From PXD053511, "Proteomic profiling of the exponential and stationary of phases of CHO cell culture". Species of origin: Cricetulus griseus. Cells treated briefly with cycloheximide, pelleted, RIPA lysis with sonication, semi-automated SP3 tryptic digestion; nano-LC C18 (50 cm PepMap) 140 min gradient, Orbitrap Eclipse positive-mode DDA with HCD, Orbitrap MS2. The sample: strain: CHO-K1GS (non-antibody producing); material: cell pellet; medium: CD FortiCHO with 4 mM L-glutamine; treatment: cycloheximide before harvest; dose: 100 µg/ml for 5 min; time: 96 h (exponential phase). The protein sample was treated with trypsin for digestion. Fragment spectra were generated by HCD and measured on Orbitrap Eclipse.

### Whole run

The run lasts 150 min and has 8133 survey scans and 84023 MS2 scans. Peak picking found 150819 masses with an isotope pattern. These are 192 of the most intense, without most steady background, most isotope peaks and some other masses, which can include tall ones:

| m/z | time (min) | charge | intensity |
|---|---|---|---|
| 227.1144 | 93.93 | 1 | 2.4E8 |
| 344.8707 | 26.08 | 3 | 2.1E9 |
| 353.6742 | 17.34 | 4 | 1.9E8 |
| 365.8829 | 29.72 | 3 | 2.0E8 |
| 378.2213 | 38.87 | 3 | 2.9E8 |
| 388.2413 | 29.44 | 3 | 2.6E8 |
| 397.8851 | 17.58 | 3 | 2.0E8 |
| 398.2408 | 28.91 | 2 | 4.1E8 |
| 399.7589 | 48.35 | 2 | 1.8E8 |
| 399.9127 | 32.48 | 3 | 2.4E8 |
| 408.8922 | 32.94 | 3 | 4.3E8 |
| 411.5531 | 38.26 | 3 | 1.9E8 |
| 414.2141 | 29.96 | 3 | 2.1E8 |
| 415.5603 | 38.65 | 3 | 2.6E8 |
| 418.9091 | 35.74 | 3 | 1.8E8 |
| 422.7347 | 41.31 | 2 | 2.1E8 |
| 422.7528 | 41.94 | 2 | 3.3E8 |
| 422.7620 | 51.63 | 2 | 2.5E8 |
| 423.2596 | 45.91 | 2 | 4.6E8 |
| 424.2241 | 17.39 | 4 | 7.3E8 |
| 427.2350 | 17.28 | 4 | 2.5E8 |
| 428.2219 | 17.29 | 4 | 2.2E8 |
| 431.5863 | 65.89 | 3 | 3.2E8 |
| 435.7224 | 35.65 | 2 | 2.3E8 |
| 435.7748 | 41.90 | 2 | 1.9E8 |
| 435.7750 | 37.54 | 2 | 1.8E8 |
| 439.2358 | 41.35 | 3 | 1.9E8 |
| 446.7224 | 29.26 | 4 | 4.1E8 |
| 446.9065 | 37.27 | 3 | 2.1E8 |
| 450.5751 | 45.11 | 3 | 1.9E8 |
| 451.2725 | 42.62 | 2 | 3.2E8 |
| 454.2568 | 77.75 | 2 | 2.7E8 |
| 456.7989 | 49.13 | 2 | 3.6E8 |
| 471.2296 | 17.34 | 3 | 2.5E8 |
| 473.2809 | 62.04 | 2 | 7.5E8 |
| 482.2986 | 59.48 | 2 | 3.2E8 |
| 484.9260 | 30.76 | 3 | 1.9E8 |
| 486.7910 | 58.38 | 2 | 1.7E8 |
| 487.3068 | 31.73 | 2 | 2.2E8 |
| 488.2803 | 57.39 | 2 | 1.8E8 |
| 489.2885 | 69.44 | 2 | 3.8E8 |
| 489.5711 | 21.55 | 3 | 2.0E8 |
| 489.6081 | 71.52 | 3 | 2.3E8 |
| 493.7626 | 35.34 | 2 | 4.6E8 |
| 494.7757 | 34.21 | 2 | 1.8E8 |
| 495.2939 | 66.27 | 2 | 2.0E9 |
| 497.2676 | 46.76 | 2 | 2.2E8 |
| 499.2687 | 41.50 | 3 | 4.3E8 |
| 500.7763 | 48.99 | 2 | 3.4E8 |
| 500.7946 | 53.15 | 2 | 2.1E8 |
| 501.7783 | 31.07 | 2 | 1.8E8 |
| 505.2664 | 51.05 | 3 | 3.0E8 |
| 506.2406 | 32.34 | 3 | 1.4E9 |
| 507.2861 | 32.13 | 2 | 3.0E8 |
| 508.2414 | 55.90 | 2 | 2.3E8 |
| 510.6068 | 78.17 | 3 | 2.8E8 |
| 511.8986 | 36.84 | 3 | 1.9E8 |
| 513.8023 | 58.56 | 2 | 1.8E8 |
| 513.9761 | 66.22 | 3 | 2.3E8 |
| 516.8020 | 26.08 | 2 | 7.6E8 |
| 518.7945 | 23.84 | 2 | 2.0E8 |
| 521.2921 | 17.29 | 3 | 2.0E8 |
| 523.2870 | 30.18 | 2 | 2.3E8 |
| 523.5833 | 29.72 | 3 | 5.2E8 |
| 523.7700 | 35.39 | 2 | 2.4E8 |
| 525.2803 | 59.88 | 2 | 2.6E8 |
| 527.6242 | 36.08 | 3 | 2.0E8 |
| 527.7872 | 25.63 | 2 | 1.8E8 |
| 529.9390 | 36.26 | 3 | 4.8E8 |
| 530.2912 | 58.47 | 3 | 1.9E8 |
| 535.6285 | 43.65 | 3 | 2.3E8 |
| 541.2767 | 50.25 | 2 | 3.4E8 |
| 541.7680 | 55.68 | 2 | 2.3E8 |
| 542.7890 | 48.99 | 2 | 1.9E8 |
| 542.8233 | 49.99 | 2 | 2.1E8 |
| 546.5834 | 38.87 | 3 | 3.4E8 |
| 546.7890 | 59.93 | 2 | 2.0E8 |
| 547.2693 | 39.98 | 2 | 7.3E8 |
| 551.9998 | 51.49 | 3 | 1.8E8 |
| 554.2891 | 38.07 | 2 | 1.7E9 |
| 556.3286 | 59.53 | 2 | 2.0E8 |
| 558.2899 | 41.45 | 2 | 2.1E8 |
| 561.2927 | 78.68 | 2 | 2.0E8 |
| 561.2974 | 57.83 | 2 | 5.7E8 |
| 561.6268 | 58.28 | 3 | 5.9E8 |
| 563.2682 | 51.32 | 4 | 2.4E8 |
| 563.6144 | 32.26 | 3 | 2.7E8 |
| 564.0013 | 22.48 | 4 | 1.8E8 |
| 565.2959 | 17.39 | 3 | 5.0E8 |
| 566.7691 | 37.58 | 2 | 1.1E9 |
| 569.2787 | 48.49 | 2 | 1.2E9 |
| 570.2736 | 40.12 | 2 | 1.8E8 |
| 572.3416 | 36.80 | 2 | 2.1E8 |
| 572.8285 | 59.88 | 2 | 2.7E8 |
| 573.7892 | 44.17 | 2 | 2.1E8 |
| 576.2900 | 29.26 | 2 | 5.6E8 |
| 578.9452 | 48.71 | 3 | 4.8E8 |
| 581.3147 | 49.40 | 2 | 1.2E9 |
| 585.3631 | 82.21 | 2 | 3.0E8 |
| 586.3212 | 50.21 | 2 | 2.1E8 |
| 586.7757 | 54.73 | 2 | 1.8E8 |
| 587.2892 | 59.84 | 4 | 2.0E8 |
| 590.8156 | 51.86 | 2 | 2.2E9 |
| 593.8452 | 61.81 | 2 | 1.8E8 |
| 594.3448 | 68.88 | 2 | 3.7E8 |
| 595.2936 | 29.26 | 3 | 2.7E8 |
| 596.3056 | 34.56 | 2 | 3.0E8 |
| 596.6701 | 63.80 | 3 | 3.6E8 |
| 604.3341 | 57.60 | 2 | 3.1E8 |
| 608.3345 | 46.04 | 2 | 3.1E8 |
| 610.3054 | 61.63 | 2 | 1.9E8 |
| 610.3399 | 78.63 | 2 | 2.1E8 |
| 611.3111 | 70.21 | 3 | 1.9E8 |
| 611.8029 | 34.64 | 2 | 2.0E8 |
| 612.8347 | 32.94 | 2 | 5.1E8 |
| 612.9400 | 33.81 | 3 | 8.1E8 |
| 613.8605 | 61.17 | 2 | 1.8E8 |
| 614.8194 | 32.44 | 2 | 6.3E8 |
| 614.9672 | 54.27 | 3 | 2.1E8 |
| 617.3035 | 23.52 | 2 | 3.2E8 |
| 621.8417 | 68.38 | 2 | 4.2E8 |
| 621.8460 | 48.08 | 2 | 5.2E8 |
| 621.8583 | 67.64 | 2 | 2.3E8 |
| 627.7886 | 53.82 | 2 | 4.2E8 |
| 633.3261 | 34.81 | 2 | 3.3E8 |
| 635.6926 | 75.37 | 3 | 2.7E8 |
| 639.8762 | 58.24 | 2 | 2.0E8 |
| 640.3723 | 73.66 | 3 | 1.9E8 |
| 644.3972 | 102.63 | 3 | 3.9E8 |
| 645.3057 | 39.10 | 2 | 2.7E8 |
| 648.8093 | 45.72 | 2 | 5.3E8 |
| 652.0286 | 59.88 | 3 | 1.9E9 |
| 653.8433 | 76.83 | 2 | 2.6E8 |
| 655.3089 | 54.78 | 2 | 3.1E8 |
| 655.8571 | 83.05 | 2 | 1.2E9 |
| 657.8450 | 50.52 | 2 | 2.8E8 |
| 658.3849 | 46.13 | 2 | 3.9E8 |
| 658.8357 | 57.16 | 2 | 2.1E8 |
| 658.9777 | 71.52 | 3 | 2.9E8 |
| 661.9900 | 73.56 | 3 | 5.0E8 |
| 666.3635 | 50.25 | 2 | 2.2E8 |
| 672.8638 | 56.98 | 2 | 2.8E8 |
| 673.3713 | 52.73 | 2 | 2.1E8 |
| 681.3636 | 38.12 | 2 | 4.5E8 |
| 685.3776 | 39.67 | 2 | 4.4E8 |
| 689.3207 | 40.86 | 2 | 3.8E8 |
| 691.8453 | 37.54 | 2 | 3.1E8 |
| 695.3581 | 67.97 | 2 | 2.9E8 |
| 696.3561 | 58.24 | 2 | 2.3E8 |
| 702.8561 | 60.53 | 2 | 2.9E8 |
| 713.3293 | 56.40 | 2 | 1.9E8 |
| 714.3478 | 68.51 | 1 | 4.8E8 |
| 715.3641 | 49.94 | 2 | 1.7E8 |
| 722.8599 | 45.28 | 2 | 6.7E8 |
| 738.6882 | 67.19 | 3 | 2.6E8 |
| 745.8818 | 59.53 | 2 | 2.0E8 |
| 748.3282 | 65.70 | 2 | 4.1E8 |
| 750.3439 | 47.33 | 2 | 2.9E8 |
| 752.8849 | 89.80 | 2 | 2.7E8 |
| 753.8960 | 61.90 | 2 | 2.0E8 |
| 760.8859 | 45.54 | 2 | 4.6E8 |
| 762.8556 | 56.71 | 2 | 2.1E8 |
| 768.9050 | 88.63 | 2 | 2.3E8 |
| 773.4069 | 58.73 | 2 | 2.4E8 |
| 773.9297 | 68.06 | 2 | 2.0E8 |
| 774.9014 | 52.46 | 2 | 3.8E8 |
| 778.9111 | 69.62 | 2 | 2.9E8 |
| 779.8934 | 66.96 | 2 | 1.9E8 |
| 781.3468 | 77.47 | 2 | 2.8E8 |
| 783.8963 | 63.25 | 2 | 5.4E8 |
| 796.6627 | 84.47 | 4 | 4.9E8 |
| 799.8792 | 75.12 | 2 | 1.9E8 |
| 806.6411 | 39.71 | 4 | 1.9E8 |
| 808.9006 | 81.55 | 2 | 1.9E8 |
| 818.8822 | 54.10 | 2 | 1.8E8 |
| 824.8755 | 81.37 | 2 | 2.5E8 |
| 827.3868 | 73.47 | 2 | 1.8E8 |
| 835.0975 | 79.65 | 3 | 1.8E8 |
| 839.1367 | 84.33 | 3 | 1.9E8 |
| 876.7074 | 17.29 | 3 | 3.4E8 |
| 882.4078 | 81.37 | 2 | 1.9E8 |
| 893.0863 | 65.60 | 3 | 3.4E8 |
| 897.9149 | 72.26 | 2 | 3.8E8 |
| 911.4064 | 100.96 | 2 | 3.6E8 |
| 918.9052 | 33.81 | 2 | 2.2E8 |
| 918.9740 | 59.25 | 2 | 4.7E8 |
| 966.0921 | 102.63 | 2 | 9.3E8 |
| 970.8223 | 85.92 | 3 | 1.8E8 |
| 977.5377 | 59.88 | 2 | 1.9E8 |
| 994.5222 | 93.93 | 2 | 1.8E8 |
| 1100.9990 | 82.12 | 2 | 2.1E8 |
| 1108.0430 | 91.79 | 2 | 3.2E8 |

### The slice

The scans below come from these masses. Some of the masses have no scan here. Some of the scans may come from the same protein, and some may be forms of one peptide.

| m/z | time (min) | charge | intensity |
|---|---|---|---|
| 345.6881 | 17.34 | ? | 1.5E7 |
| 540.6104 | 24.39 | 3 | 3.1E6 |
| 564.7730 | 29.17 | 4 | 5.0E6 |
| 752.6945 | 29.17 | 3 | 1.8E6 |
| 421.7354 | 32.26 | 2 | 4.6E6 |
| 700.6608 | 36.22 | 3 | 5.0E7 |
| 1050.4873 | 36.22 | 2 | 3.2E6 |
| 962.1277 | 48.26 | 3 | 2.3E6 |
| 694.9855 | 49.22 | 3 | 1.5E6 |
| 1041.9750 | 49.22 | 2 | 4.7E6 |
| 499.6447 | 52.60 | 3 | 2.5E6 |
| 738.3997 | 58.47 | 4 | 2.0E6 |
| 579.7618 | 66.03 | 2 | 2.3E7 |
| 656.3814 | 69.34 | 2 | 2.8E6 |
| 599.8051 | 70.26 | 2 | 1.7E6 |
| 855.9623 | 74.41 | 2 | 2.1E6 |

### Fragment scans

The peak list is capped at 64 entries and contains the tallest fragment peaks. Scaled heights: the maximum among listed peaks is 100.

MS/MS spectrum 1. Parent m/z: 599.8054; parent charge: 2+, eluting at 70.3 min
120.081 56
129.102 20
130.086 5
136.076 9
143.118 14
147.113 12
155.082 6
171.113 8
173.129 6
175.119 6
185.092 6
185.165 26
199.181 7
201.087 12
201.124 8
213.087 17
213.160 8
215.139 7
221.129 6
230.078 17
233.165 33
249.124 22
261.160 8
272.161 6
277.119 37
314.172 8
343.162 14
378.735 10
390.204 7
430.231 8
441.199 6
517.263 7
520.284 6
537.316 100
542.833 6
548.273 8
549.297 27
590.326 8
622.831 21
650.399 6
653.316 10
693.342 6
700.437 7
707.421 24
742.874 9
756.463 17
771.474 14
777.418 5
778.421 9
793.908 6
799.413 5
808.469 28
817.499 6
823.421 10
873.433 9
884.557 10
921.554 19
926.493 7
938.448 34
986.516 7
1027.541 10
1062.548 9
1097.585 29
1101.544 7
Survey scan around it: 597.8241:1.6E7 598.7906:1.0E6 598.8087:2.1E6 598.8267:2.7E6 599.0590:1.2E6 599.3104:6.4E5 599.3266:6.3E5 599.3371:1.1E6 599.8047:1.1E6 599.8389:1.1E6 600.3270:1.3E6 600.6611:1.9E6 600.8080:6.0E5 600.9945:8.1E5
Peak assignments: -
Peptide matches: no confident match

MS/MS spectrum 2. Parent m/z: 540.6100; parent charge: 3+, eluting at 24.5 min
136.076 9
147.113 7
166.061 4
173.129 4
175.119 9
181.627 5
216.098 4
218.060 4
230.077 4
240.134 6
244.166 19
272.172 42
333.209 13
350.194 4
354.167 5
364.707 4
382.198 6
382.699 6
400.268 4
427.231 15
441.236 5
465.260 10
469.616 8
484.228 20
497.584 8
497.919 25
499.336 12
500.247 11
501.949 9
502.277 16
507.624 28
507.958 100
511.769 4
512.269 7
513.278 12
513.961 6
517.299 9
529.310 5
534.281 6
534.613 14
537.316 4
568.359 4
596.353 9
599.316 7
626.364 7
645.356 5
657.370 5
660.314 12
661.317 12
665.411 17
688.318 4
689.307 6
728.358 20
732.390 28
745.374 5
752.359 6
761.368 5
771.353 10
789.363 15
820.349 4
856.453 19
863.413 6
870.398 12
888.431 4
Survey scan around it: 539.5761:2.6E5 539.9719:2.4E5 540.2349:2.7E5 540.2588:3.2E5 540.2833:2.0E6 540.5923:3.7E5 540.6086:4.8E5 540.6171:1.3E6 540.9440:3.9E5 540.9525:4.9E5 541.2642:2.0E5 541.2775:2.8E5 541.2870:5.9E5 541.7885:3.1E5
Peak assignments: 147.113 y1 +K; 244.166 y2 +P; 517.299 y5 +SSV; 645.356 y6 +Q; 732.390 y7 +S; 688.318 b6; 789.363 b7 +T; 888.431 b8 +V; 771.353 b7-H2O; 728.358 b14-H2O^2; 761.368 a7
Peptide matches:
- LKEDSDTVSQSSVPK - 0.99

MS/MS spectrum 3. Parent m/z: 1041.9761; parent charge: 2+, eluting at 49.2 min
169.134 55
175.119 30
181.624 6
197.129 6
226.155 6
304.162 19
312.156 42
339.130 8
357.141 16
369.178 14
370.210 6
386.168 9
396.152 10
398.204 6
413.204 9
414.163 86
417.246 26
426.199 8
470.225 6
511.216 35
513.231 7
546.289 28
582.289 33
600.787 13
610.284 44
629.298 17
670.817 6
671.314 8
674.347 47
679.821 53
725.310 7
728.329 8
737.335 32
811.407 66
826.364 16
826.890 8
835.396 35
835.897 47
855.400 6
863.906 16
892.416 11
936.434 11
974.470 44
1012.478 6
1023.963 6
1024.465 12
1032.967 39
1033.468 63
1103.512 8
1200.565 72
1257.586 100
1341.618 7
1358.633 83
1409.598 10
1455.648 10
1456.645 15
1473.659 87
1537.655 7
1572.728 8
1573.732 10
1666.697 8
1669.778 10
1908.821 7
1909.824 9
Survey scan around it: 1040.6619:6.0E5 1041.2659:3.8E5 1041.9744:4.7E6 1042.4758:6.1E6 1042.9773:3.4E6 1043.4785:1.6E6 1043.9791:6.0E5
Peak assignments: 175.119 y1 +R; 304.162 y2 +E; 417.246 y3 +L; 546.289 y4 +E; 674.347 y5 +Q; 811.407 y6 +H; 974.470 y7 +Y; 1103.512 y8 +E; 1200.565 y9 +P; 600.787 y9^2; 1257.586 y10 +G; 629.298 y10^2; 1358.633 y11 +T; 679.821 y11^2; 1473.659 y12 +D; 737.335 y12^2; 1572.728 y13 +V; 1669.778 y14 +P; 835.396 y14^2; 863.906 y15^2 +G; 892.416 y16^2 +G; 357.141 b4; 414.163 b5 +G; 511.216 b6 +P; 610.284 b7 +V; 725.310 b8 +D; 826.364 b9 +T; 1409.598 b14; 1537.655 b15 +Q; 1666.697 b16 +E; 1908.821 b18 +LE; 1341.618 y11-NH3; 670.817 y11-H2O^2; 671.314 y11-NH3^2; 1455.648 y12-H2O; 1456.645 y12-NH3; 728.329 y12-H2O^2; 855.400 y15-NH3^2; 339.130 b4-H2O; 396.152 b5-H2O; 386.168 a5; 582.289 a7; 1032.967 prec-H2O^2; 1033.468 prec-NH3^2; 169.134 internal PV-CO; 197.129 internal PV; 312.156 internal PVD; 369.178 internal GPVD; 413.204 internal PVDT; 470.225 internal PVDTG; 835.897 y14^2 13C; 1573.732 y13 13C; 1909.824 b18 13C
Peptide matches:
- [Gln->pyro-Glu]-QTSGGPVDTGPEYHQELER - 0.99

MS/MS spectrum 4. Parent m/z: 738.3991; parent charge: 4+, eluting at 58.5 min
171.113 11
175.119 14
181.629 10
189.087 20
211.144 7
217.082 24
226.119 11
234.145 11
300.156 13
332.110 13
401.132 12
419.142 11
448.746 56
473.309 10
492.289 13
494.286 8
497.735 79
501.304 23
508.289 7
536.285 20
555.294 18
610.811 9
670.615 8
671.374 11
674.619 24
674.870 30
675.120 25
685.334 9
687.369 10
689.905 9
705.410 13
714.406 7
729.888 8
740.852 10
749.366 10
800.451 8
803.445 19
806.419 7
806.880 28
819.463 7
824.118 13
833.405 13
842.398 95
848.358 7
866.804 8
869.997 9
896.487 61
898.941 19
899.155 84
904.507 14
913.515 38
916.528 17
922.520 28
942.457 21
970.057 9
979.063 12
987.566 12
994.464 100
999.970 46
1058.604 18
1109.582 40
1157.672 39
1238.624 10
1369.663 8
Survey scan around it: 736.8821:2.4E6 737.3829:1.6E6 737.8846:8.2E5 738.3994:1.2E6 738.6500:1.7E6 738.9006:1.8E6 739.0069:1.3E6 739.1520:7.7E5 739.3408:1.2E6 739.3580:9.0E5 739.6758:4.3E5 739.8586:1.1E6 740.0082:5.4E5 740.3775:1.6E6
Peak assignments: 473.309 y4; 994.464 y8; 497.735 y8^2; 833.405 y15^2; 171.113 b2 +AV; 300.156 b3 +E; 536.285 b5 +VH; 803.445 b8 +PAV; 916.528 b9 +I; 987.566 b10 +A; 494.286 b10^2; 1058.604 b11 +A; 1157.672 b12 +V; 922.520 b19^2; 979.063 b20^2 +I; 671.374 y6-H3PO4; 896.487 y8-H3PO4; 448.746 y8-H3PO4^2; 869.997 b18-H2O^2; 913.515 b19-H2O^2; 970.057 b20-H2O^2; 508.289 a5; 211.144 internal PL; 226.119 internal PQ
Peptide matches:
- AVEVHPAVIAAVKPLSSSSIPQES[Phospho]PTKK - 0.85
- something else - 0.15

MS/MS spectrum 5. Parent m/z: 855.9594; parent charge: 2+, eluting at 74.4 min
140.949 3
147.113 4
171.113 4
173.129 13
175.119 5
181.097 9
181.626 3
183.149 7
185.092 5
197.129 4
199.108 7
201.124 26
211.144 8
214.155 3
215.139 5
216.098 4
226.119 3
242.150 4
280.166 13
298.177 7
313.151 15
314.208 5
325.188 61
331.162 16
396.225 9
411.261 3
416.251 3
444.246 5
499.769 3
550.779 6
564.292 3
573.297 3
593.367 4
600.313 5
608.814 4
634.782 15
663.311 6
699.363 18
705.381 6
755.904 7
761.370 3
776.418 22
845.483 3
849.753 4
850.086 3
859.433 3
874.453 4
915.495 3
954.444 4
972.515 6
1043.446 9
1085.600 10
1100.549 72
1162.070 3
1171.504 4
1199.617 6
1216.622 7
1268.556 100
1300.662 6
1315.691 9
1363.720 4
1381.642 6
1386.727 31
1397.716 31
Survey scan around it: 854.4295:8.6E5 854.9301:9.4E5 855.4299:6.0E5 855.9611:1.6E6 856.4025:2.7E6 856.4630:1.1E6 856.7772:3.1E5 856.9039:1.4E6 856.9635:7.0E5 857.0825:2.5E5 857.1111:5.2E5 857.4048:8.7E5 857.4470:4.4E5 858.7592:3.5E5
Peak assignments: 147.113 y1 +K; 761.370 y6; 874.453 y7 +L; 1100.549 y9 +PE; 550.779 y9^2; 1199.617 y10 +V; 600.313 y10^2; 1300.662 y11 +T; 1397.716 y12 +P; 699.363 y12^2; 755.904 y13^2 +L; 201.124 b2 +TV; 314.208 b3 +L; 411.261 b4 +P; 593.367 b6-H2O; 173.129 a2; 280.166 internal PTV-H2O; 298.177 internal PTV
Peptide matches:
- TVLPTVPELQEEEVK - 0.90
Looks chimeric with: TTQIPQWC[Carbamidomethyl]VEYMR, 2+, precursor 856.40. Ions: 175.119 y1; 331.162 b3; 444.246 b4; 1043.446 y7; 1171.504 y8; 1268.556 y9; 1381.642 y10

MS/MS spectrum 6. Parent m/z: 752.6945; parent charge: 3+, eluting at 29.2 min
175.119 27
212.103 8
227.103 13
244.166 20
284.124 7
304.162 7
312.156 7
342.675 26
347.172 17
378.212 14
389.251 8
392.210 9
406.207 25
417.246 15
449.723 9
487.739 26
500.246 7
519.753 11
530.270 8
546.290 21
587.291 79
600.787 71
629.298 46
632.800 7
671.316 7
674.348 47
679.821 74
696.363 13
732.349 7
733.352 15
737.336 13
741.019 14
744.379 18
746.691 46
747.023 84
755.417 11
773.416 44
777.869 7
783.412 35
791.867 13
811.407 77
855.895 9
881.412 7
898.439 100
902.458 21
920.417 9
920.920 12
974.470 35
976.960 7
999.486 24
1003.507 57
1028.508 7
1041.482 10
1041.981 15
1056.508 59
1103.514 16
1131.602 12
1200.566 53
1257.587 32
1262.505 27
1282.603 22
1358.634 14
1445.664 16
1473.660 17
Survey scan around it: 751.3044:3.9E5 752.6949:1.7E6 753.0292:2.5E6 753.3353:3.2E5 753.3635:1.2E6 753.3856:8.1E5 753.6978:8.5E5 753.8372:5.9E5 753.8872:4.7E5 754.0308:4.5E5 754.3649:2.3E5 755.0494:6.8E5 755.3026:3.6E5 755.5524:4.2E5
Against scan 3, this peptide measures about 173.12 Da heavier. The peaks in common include scan 3's y9, y9^2, y10, y10^2, y11, y11^2, y12 and y12^2. Moved by the same mass: that scan's b4 to 530.270 (b5 here), b5 to 587.291 (b6 here), b7 to 783.412 (b8 here), b8 to 898.439 (b9 here), b9 to 999.486 (b10 here).
Peak assignments: 175.119 y1 +R; 304.162 y2 +E; 417.246 y3 +L; 546.290 y4 +E; 674.348 y5 +Q; 811.407 y6 +H; 406.207 y6^2; 974.470 y7 +Y; 487.739 y7^2; 1103.514 y8 +E; 1200.566 y9 +P; 600.787 y9^2; 1257.587 y10 +G; 629.298 y10^2; 1358.634 y11 +T; 679.821 y11^2; 1473.660 y12 +D; 737.336 y12^2; 530.270 b5; 587.291 b6 +G; 342.675 b7^2 +P; 783.412 b8 +V; 392.210 b8^2; 898.439 b9 +D; 449.723 b9^2; 999.486 b10 +T; 500.246 b10^2; 1056.508 b11 +G; 1282.603 b13 +PE; 1445.664 b14 +Y; 791.867 b15^2 +H; 855.895 b16^2 +Q; 920.417 b17^2 +E; 976.960 b18^2 +L; 1041.482 b19^2 +E; 777.869 y13-H2O^2; 1041.981 y19-NH3^2; 881.412 b9-NH3; 519.753 b11-H2O^2; 632.800 b13-H2O^2; 755.417 a8; 1028.508 a11; 746.691 prec-H2O^3; 747.023 prec-NH3^3; 212.103 internal GGP; 227.103 internal PE; 284.124 internal GPE; 312.156 internal PVD; 920.920 b17^2 13C
Peptide matches:
- RQTSGGPVDTGPEYHQELER - 0.99

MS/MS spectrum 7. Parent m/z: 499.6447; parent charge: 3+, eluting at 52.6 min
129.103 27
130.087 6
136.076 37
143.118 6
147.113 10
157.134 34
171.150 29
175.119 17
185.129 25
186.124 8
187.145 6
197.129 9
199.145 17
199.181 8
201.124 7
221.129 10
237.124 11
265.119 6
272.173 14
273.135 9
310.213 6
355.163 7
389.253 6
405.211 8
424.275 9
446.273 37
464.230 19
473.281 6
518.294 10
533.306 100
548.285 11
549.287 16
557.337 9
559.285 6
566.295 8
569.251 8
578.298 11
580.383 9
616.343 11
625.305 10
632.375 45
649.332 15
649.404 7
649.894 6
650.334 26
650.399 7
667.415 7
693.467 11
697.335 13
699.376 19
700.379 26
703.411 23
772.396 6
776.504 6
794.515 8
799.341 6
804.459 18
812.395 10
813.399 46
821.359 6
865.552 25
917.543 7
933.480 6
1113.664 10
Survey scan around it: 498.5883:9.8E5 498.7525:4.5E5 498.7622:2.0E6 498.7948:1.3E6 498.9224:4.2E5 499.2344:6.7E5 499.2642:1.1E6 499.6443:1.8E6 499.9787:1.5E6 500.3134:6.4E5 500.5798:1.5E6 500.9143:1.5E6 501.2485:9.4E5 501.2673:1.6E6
Peak assignments: 175.119 y1 +R; 389.253 y3 +IT; 446.273 y4 +G; 533.306 y5 +S; 632.375 y6 +V; 703.411 y7 +A; 804.459 y8 +T; 917.543 y9 +L; 1113.664 y11 +PV; 557.337 y11^2; 649.894 y13^2 +GK; 199.145 b2 +VV; 580.383 b6; 693.467 b7 +L; 794.515 b8 +T; 865.552 b9 +A; 186.124 y3-H2O^2; 776.504 b8-H2O; 424.275 b9-H2O^2; 171.150 a2; 197.129 internal PV; 310.213 internal PVL; 650.399 y13^2 13C
Peptide matches:
- VVGKPVLTAVSGITR - 0.99

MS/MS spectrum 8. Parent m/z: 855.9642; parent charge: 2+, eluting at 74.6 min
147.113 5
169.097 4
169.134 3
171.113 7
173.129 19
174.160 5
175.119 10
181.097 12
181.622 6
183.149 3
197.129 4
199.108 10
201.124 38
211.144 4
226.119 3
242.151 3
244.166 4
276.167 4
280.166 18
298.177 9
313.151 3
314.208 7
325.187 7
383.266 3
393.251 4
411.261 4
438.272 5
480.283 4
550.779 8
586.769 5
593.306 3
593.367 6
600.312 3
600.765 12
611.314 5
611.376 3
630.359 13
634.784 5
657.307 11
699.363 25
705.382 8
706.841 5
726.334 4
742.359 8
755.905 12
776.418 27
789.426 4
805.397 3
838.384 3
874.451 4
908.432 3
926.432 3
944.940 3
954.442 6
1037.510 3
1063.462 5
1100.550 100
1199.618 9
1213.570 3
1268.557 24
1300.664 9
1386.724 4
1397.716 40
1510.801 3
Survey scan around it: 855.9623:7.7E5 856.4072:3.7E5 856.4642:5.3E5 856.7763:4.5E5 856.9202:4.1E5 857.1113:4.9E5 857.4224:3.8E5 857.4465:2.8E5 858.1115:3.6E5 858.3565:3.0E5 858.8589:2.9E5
The same precursor as scan 5 and at about the same time. Shared peaks include scan 5's y9, y9^2, y10, y10^2, y11, y12, y12^2 and y13^2.
Peak assignments: 147.113 y1 +K; 874.451 y7; 1100.550 y9 +PE; 550.779 y9^2; 1199.618 y10 +V; 600.312 y10^2; 1300.664 y11 +T; 1397.716 y12 +P; 699.363 y12^2; 1510.801 y13 +L; 755.905 y13^2; 201.124 b2 +TV; 314.208 b3 +L; 411.261 b4 +P; 611.376 b6 +TV; 393.251 b4-H2O; 593.367 b6-H2O; 173.129 a2; 383.266 a4; 169.134 internal VP-CO; 171.113 internal PT-CO; 181.097 internal PT-H2O; 183.149 internal LP-CO; 197.129 internal VP; 199.108 internal PT; 211.144 internal LP; 242.151 internal LQ; 280.166 internal PTV-H2O; 298.177 internal PTV; 726.334 internal PELQEE
Peptide matches:
- TVLPTVPELQEEEVK - 0.99

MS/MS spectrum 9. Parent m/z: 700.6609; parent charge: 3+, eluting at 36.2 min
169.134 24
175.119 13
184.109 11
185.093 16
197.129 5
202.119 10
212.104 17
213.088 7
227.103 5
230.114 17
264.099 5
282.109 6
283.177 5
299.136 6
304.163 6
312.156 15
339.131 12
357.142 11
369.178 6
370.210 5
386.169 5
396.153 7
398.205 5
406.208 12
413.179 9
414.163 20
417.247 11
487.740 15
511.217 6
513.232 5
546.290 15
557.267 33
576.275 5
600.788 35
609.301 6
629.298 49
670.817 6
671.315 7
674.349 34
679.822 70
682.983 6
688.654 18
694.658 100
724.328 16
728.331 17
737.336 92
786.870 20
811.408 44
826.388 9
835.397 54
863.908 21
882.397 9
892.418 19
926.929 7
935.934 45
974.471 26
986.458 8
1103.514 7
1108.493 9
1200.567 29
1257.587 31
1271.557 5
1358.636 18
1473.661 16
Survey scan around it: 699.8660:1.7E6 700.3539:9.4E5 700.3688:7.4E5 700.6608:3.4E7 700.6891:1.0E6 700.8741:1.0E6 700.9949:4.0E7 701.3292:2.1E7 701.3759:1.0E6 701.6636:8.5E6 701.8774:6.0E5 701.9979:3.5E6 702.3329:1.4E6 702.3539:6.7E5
Against scan 3, the neutral mass is about 17.02 Da heavier. The peaks in common include scan 3's y10^2, y11, y11^2, y12, y12^2, y14^2, y15^2 and y16^2.
Peak assignments: 175.119 y1 +R; 304.163 y2 +E; 417.247 y3 +L; 546.290 y4 +E; 674.349 y5 +Q; 811.408 y6 +H; 406.208 y6^2; 974.471 y7 +Y; 487.740 y7^2; 1103.514 y8 +E; 1200.567 y9 +P; 600.788 y9^2; 1257.587 y10 +G; 629.298 y10^2; 1358.636 y11 +T; 679.822 y11^2; 1473.661 y12 +D; 737.336 y12^2; 786.870 y13^2 +V; 835.397 y14^2 +P; 863.908 y15^2 +G; 892.418 y16^2 +G; 935.934 y17^2 +S; 986.458 y18^2 +T; 230.114 b2 +QT; 670.817 y11-H2O^2; 671.315 y11-NH3^2; 728.331 y12-H2O^2; 826.388 y14-H2O^2; 926.929 y17-H2O^2; 212.104 b2-H2O; 213.088 b2-NH3; 299.136 b3-H2O; 357.142 b4-NH3; 413.179 b5-H2O; 414.163 b5-NH3; 511.217 b6-NH3; 609.301 b7-H2O; 724.328 b8-H2O; 882.397 b10-H2O; 1108.493 b12-H2O; 1271.557 b13-H2O; 202.119 a2; 694.658 prec-H2O^3; 169.134 internal PV-CO; 197.129 internal PV; 227.103 internal PE; 312.156 internal PVD; 369.178 internal GPVD
Peptide matches:
- QTSGGPVDTGPEYHQELER - 0.99

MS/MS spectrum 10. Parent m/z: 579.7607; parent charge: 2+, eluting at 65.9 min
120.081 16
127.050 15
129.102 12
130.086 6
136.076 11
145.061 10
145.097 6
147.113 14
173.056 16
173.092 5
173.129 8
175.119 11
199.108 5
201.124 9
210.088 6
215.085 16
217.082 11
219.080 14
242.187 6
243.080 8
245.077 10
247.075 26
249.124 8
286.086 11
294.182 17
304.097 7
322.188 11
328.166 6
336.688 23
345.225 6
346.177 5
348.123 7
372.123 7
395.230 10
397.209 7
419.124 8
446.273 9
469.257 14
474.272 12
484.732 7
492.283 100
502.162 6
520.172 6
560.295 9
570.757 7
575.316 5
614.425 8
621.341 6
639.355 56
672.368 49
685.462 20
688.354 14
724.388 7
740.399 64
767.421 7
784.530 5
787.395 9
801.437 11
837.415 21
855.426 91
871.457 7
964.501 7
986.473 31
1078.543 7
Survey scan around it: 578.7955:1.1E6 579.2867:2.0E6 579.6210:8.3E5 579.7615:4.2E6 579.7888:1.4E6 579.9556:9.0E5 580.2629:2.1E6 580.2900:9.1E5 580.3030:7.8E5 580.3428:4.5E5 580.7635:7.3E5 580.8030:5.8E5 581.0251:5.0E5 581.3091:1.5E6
Peak assignments: 147.113 y1 +K; 294.182 y2 +F; 395.230 y3 +T; 492.283 y4 +P; 639.355 y5 +F; 740.399 y6 +T; 855.426 y7 +D; 986.473 y8 +M; 173.056 b2 +GD; 304.097 b3 +M; 419.124 b4 +D; 520.172 b5 +T; 129.102 y1-H2O; 130.086 y1-NH3; 474.272 y4-H2O; 621.341 y5-H2O; 837.415 y7-H2O; 484.732 y8-H2O^2; 286.086 b3-H2O; 502.162 b5-H2O; 145.061 a2; 570.757 prec-H2O^2; 199.108 internal PT; 217.082 internal DT; 219.080 internal DM-CO; 247.075 internal DM; 249.124 internal TF; 328.166 internal TFP-H2O; 346.177 internal TFP; 348.123 internal MDT; 120.081 F immonium
Peptide matches:
- GDMDTFPTFK - 0.99
Looks chimeric with: LSNDDLNYLQTHFR, 3+, precursor 579.29. Ions: 175.119 y1; 201.124 b2; 322.188 y2; 560.295 y4; 688.354 y5; 801.437 y6; 964.501 y7; 1078.543 y8

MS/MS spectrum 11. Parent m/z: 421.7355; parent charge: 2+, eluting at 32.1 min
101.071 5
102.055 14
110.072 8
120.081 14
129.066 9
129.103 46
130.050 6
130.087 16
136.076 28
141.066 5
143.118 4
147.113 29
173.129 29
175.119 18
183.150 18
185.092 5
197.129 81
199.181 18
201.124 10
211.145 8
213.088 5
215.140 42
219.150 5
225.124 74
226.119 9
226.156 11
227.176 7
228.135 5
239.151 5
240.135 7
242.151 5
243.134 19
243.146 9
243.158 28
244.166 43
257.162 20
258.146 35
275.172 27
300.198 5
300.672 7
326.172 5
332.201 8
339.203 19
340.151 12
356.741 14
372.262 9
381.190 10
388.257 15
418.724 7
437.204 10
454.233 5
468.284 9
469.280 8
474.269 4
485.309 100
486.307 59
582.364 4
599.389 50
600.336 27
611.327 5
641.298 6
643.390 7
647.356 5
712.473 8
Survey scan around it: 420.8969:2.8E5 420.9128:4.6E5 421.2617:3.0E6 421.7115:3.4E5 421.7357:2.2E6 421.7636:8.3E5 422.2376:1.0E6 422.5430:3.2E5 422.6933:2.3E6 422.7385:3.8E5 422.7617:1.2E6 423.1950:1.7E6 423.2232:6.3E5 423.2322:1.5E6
Peak assignments: 147.113 y1 +K; 275.172 y2 +Q; 388.257 y3 +I; 485.309 y4 +P; 243.158 y4^2; 600.336 y5 +D; 300.672 y5^2; 243.134 b2 +EL; 129.103 y1-H2O; 130.087 y1-NH3; 257.162 y2-H2O; 258.146 y2-NH3; 468.284 y4-NH3; 225.124 b2-H2O; 340.151 b3-H2O; 437.204 b4-H2O; 102.055 a1; 215.140 a2; 183.150 internal PI-CO; 185.092 internal DP-CO; 211.145 internal PI; 213.088 internal DP; 242.151 internal IQ; 326.172 internal LDP; 339.203 internal PIQ; 454.233 internal DPIQ; 101.071 Q immonium
Peptide matches:
- ELDPIQK - 0.99

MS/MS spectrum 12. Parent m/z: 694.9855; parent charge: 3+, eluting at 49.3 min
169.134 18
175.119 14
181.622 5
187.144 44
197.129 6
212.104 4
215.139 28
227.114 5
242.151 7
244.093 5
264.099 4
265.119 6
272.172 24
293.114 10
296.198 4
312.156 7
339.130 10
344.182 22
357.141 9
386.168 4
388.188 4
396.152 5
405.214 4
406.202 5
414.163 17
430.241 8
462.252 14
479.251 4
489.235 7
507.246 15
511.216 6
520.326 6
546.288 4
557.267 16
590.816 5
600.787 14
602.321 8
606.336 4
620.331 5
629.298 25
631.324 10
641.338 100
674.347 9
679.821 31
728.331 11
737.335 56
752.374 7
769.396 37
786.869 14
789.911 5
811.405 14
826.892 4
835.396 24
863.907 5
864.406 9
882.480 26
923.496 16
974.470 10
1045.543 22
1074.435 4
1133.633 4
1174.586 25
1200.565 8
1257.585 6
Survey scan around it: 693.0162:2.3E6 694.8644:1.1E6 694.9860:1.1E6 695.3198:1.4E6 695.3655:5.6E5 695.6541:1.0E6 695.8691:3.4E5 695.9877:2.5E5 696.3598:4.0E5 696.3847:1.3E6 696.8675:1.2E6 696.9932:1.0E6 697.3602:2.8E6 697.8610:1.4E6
Same neutral mass as scan 3, in a different charge state and at about the same time. Recurring here: that scan's y9, y9^2, y10, y10^2, y11^2, y12^2, y14^2 and y15^2.
Peak assignments: 175.119 y1 +R; 546.288 y4 +ELE; 674.347 y5 +Q; 811.405 y6 +H; 974.470 y7 +Y; 1200.565 y9 +PE; 600.787 y9^2; 1257.585 y10 +G; 629.298 y10^2; 679.821 y11^2 +T; 737.335 y12^2 +D; 786.869 y13^2 +V; 835.396 y14^2 +P; 863.907 y15^2 +G; 357.141 b4; 414.163 b5 +G; 511.216 b6 +P; 728.331 y12-H2O^2; 339.130 b4-H2O; 396.152 b5-H2O; 386.168 a5; 212.104 internal GGP; 312.156 internal PVD; 864.406 y15^2 13C
Peptide matches:
- [Gln->pyro-Glu]-QTSGGPVDTGPEYHQELER - 0.99

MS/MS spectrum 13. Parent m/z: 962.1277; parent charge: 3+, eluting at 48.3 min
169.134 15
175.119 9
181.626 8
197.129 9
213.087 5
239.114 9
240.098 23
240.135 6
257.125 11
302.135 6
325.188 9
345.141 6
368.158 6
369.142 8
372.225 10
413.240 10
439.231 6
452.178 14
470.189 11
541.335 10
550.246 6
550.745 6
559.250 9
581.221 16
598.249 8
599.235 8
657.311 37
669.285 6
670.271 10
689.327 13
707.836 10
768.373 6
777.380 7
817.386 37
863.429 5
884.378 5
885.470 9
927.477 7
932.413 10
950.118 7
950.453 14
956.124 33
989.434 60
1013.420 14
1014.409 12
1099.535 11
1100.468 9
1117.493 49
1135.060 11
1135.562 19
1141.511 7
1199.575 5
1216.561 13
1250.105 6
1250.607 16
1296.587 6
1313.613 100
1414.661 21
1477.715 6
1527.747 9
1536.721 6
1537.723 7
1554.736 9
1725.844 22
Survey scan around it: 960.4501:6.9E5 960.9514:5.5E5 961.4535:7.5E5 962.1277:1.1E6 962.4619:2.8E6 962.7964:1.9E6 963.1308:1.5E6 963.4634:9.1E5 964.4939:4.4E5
Peak assignments: 175.119 y1 +R; 439.231 y3 +YT; 689.327 y5 +SY; 817.386 y7 +GA; 932.413 y8 +D; 989.434 y9 +G; 1117.493 y10 +Q; 559.250 y10^2; 1216.561 y11 +V; 1313.613 y12 +P; 657.311 y12^2; 1414.661 y13 +T; 707.836 y13^2; 1527.747 y14 +L; 1725.844 y16 +PT; 863.429 y16^2; 927.477 y17^2 +K; 1099.535 y20^2 +SQE; 1135.060 y21^2 +A; 1199.575 y22^2 +E; 1250.105 y23^2 +T; 257.125 b2 +QQ; 1100.468 y10-NH3; 550.246 y10-H2O^2; 1296.587 y12-NH3; 239.114 b2-H2O; 240.098 b2-NH3; 368.158 b3-H2O; 369.142 b3-NH3; 470.189 b4-NH3; 598.249 b5-H2O; 599.235 b5-NH3; 669.285 b6-H2O; 670.271 b6-NH3; 884.378 b8-H2O; 1013.420 b9-H2O; 1014.409 b9-NH3; 1141.511 b10-H2O; 1554.736 b14-NH3; 777.380 b14-H2O^2; 956.124 prec-H2O^3; 169.134 internal PV-CO; 197.129 internal PV; 302.135 internal TEA; 325.188 internal PVQ; 345.141 internal SQE; 413.240 internal PTLT; 550.745 y10-H2O^2 13C; 1135.562 y21^2 13C; 1250.607 y23^2 13C
Peptide matches:
- QQETEASQEKPTLTPVQGDGASYYTR - 0.99

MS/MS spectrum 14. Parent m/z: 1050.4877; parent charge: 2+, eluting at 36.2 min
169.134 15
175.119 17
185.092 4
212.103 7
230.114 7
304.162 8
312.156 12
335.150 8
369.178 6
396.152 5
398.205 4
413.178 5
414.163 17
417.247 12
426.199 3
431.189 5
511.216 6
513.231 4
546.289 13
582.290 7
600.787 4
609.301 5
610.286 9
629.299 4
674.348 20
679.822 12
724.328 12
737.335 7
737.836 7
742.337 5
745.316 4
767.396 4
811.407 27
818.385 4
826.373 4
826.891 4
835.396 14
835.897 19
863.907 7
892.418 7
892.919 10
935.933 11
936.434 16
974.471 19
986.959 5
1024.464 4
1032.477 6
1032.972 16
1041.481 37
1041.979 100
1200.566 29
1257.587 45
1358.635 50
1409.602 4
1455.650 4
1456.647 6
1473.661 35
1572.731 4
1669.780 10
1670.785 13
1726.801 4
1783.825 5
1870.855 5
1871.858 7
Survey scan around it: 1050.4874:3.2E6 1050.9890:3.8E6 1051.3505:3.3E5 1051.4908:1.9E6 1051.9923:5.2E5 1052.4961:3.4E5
The same neutral mass as scan 9, in a different charge state and at about the same time. Shared peaks include scan 9's y11, y11^2, y12, y12^2, y14^2, y15^2, y16^2 and y17^2.
Peak assignments: 175.119 y1 +R; 304.162 y2 +E; 417.247 y3 +L; 546.289 y4 +E; 674.348 y5 +Q; 811.407 y6 +H; 974.471 y7 +Y; 1200.566 y9 +PE; 600.787 y9^2; 1257.587 y10 +G; 629.299 y10^2; 1358.635 y11 +T; 679.822 y11^2; 1473.661 y12 +D; 737.335 y12^2; 1572.731 y13 +V; 1669.780 y14 +P; 835.396 y14^2; 1726.801 y15 +G; 863.907 y15^2; 1783.825 y16 +G; 892.418 y16^2; 1870.855 y17 +S; 935.933 y17^2; 230.114 b2 +QT; 431.189 b5 +SGG; 742.337 b8 +PVD; 1455.650 y12-H2O; 1456.647 y12-NH3; 212.103 b2-H2O; 413.178 b5-H2O; 414.163 b5-NH3; 511.216 b6-NH3; 609.301 b7-H2O; 610.286 b7-NH3; 724.328 b8-H2O; 1409.602 b14-NH3; 1041.481 prec-H2O^2; 1041.979 prec-NH3^2; 312.156 internal PVD; 369.178 internal GPVD; 737.836 y12^2 13C; 835.897 y14^2 13C; 892.919 y16^2 13C; 936.434 y17^2 13C; 1670.785 y14 13C; 1871.858 y17 13C
Peptide matches:
- QTSGGPVDTGPEYHQELER - 0.99

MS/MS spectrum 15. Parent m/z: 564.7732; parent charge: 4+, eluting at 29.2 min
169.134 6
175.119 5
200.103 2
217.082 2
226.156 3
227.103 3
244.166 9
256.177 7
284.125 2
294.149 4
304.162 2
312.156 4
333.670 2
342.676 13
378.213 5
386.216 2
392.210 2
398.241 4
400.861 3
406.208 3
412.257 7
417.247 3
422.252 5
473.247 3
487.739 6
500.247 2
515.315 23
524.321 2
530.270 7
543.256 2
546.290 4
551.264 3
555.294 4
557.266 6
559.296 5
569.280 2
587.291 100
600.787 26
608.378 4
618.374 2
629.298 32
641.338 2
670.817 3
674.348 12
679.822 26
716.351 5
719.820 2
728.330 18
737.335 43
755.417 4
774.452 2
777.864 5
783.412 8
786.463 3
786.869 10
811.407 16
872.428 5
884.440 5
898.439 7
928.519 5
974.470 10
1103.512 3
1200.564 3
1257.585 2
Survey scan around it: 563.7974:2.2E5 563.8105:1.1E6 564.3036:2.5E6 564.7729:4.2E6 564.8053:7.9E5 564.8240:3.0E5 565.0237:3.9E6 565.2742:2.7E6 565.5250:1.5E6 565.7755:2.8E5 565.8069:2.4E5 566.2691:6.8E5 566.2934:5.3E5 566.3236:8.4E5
Same neutral mass as scan 6, at another charge and at about the same time. The peaks in common include scan 6's y7^2, y8, y9, y9^2, y10, y10^2, y11^2 and y12^2.
Peak assignments: 175.119 y1 +R; 304.162 y2 +E; 417.247 y3 +L; 546.290 y4 +E; 674.348 y5 +Q; 811.407 y6 +H; 406.208 y6^2; 974.470 y7 +Y; 487.739 y7^2; 1103.512 y8 +E; 1200.564 y9 +P; 600.787 y9^2; 400.861 y9^3; 1257.585 y10 +G; 629.298 y10^2; 679.822 y11^2 +T; 737.335 y12^2 +D; 786.869 y13^2 +V; 557.266 y14^3 +P; 386.216 b3 +RQT; 473.247 b4 +S; 530.270 b5 +G; 587.291 b6 +G; 294.149 b6^2; 342.676 b7^2 +P; 783.412 b8 +V; 392.210 b8^2; 898.439 b9 +D; 500.247 b10^2 +T; 543.256 y8-H2O^2; 670.817 y11-H2O^2; 728.330 y12-H2O^2; 777.864 y13-H2O^2; 569.280 b6-H2O; 333.670 b7-H2O^2; 559.296 a6; 755.417 a8; 217.082 internal DT; 227.103 internal PE; 284.125 internal GPE; 312.156 internal PVD
Peptide matches:
- RQTSGGPVDTGPEYHQELER - 0.99

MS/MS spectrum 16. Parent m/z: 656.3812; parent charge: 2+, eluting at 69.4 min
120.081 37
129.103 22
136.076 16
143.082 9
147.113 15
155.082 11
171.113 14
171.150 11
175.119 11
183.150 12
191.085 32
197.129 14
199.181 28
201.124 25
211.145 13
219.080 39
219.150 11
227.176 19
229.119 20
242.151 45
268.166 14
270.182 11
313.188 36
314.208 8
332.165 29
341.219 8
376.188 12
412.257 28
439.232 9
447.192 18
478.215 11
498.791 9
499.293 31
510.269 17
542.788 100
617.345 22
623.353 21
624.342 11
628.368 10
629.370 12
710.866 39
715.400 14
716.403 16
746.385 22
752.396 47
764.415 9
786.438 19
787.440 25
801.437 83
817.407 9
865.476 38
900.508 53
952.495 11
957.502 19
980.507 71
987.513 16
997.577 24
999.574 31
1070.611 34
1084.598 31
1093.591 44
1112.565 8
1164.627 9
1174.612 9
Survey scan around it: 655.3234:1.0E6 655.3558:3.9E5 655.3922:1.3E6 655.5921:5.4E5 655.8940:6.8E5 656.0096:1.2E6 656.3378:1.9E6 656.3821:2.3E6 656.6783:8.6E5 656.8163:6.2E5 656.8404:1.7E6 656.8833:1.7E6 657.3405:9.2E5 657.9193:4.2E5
Peak assignments: 147.113 y1 +K; 478.215 y4 +SED; 801.437 y7 +PLI; 900.508 y8 +V; 999.574 y9 +V; 1070.611 y10 +A; 143.082 b2 +AA; 242.151 b3 +V; 313.188 b4 +A; 412.257 b5 +V; 129.103 y1-H2O; 270.182 internal VAV; 314.208 internal LIS; 341.219 internal AVAV
Peptide matches:
- AAVAVVPLISEDK - 0.99
Looks chimeric with: M[Oxidation]ALDIEIATYR, 2+, precursor 656.34. Ions: 175.119 y1; 219.080 b2; 332.165 b3; 439.232 y3; 447.192 b4; 510.269 y4; 623.353 y5; 752.396 y6; 865.476 y7; 980.507 y8; 1093.591 y9; 1164.627 y10

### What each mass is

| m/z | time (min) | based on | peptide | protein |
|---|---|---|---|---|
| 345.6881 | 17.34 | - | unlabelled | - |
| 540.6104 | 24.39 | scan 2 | LKEDSDTVSQSSVPK | Zc3h11a |
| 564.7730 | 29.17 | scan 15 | RQTSGGPVDTGPEYHQELER | ATP synthase peripheral stalk subunit F6, mitochondrial (G3HMG7) |
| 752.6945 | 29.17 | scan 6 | RQTSGGPVDTGPEYHQELER | ATP synthase peripheral stalk subunit F6, mitochondrial (G3HMG7) |
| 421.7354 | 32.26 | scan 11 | ELDPIQK | ATP synthase peripheral stalk subunit F6, mitochondrial (G3HMG7) |
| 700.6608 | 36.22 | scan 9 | QTSGGPVDTGPEYHQELER | ATP synthase peripheral stalk subunit F6, mitochondrial (G3HMG7) |
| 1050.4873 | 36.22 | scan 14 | QTSGGPVDTGPEYHQELER | ATP synthase peripheral stalk subunit F6, mitochondrial (G3HMG7) |
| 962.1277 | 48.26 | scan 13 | QQETEASQEKPTLTPVQGDGASYYTR | Zc3h11a |
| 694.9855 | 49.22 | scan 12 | [Gln->pyro-Glu]-QTSGGPVDTGPEYHQELER | ATP synthase peripheral stalk subunit F6, mitochondrial (G3HMG7) |
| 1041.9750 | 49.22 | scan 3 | [Gln->pyro-Glu]-QTSGGPVDTGPEYHQELER | ATP synthase peripheral stalk subunit F6, mitochondrial (G3HMG7) |
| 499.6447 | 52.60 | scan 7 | VVGKPVLTAVSGITR | Zc3h11a |
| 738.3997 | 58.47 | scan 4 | AVEVHPAVIAAVKPLSSSSIPQES[Phospho]PTKK | Zc3h11a |
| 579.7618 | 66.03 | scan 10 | GDMDTFPTFK | ATP synthase peripheral stalk subunit F6, mitochondrial (G3HMG7) |
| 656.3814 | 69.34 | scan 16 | AAVAVVPLISEDK | Zc3h11a |
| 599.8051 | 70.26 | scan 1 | unlabelled | - |
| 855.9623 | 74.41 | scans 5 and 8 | TVLPTVPELQEEEVK | Zc3h11a |

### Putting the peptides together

- Scans 2, 4, 5, 7, 8, 13 and 16: 6 peptides of Zinc finger CCCH domain-containing protein 11A isoform X4 (Zc3h11a, A0A9J7GXN8). These scans cover residues 100-114, 500-514, 547-587 and 653-693 of its 791 residues.
- Scans 3, 6, 9, 10, 11, 12, 14 and 15: 4 peptides of ATP synthase peripheral stalk subunit F6, mitochondrial (I79_011928, G3HMG7). These scans cover residues 35-41, 54-73 and 85-94 of its 328 residues.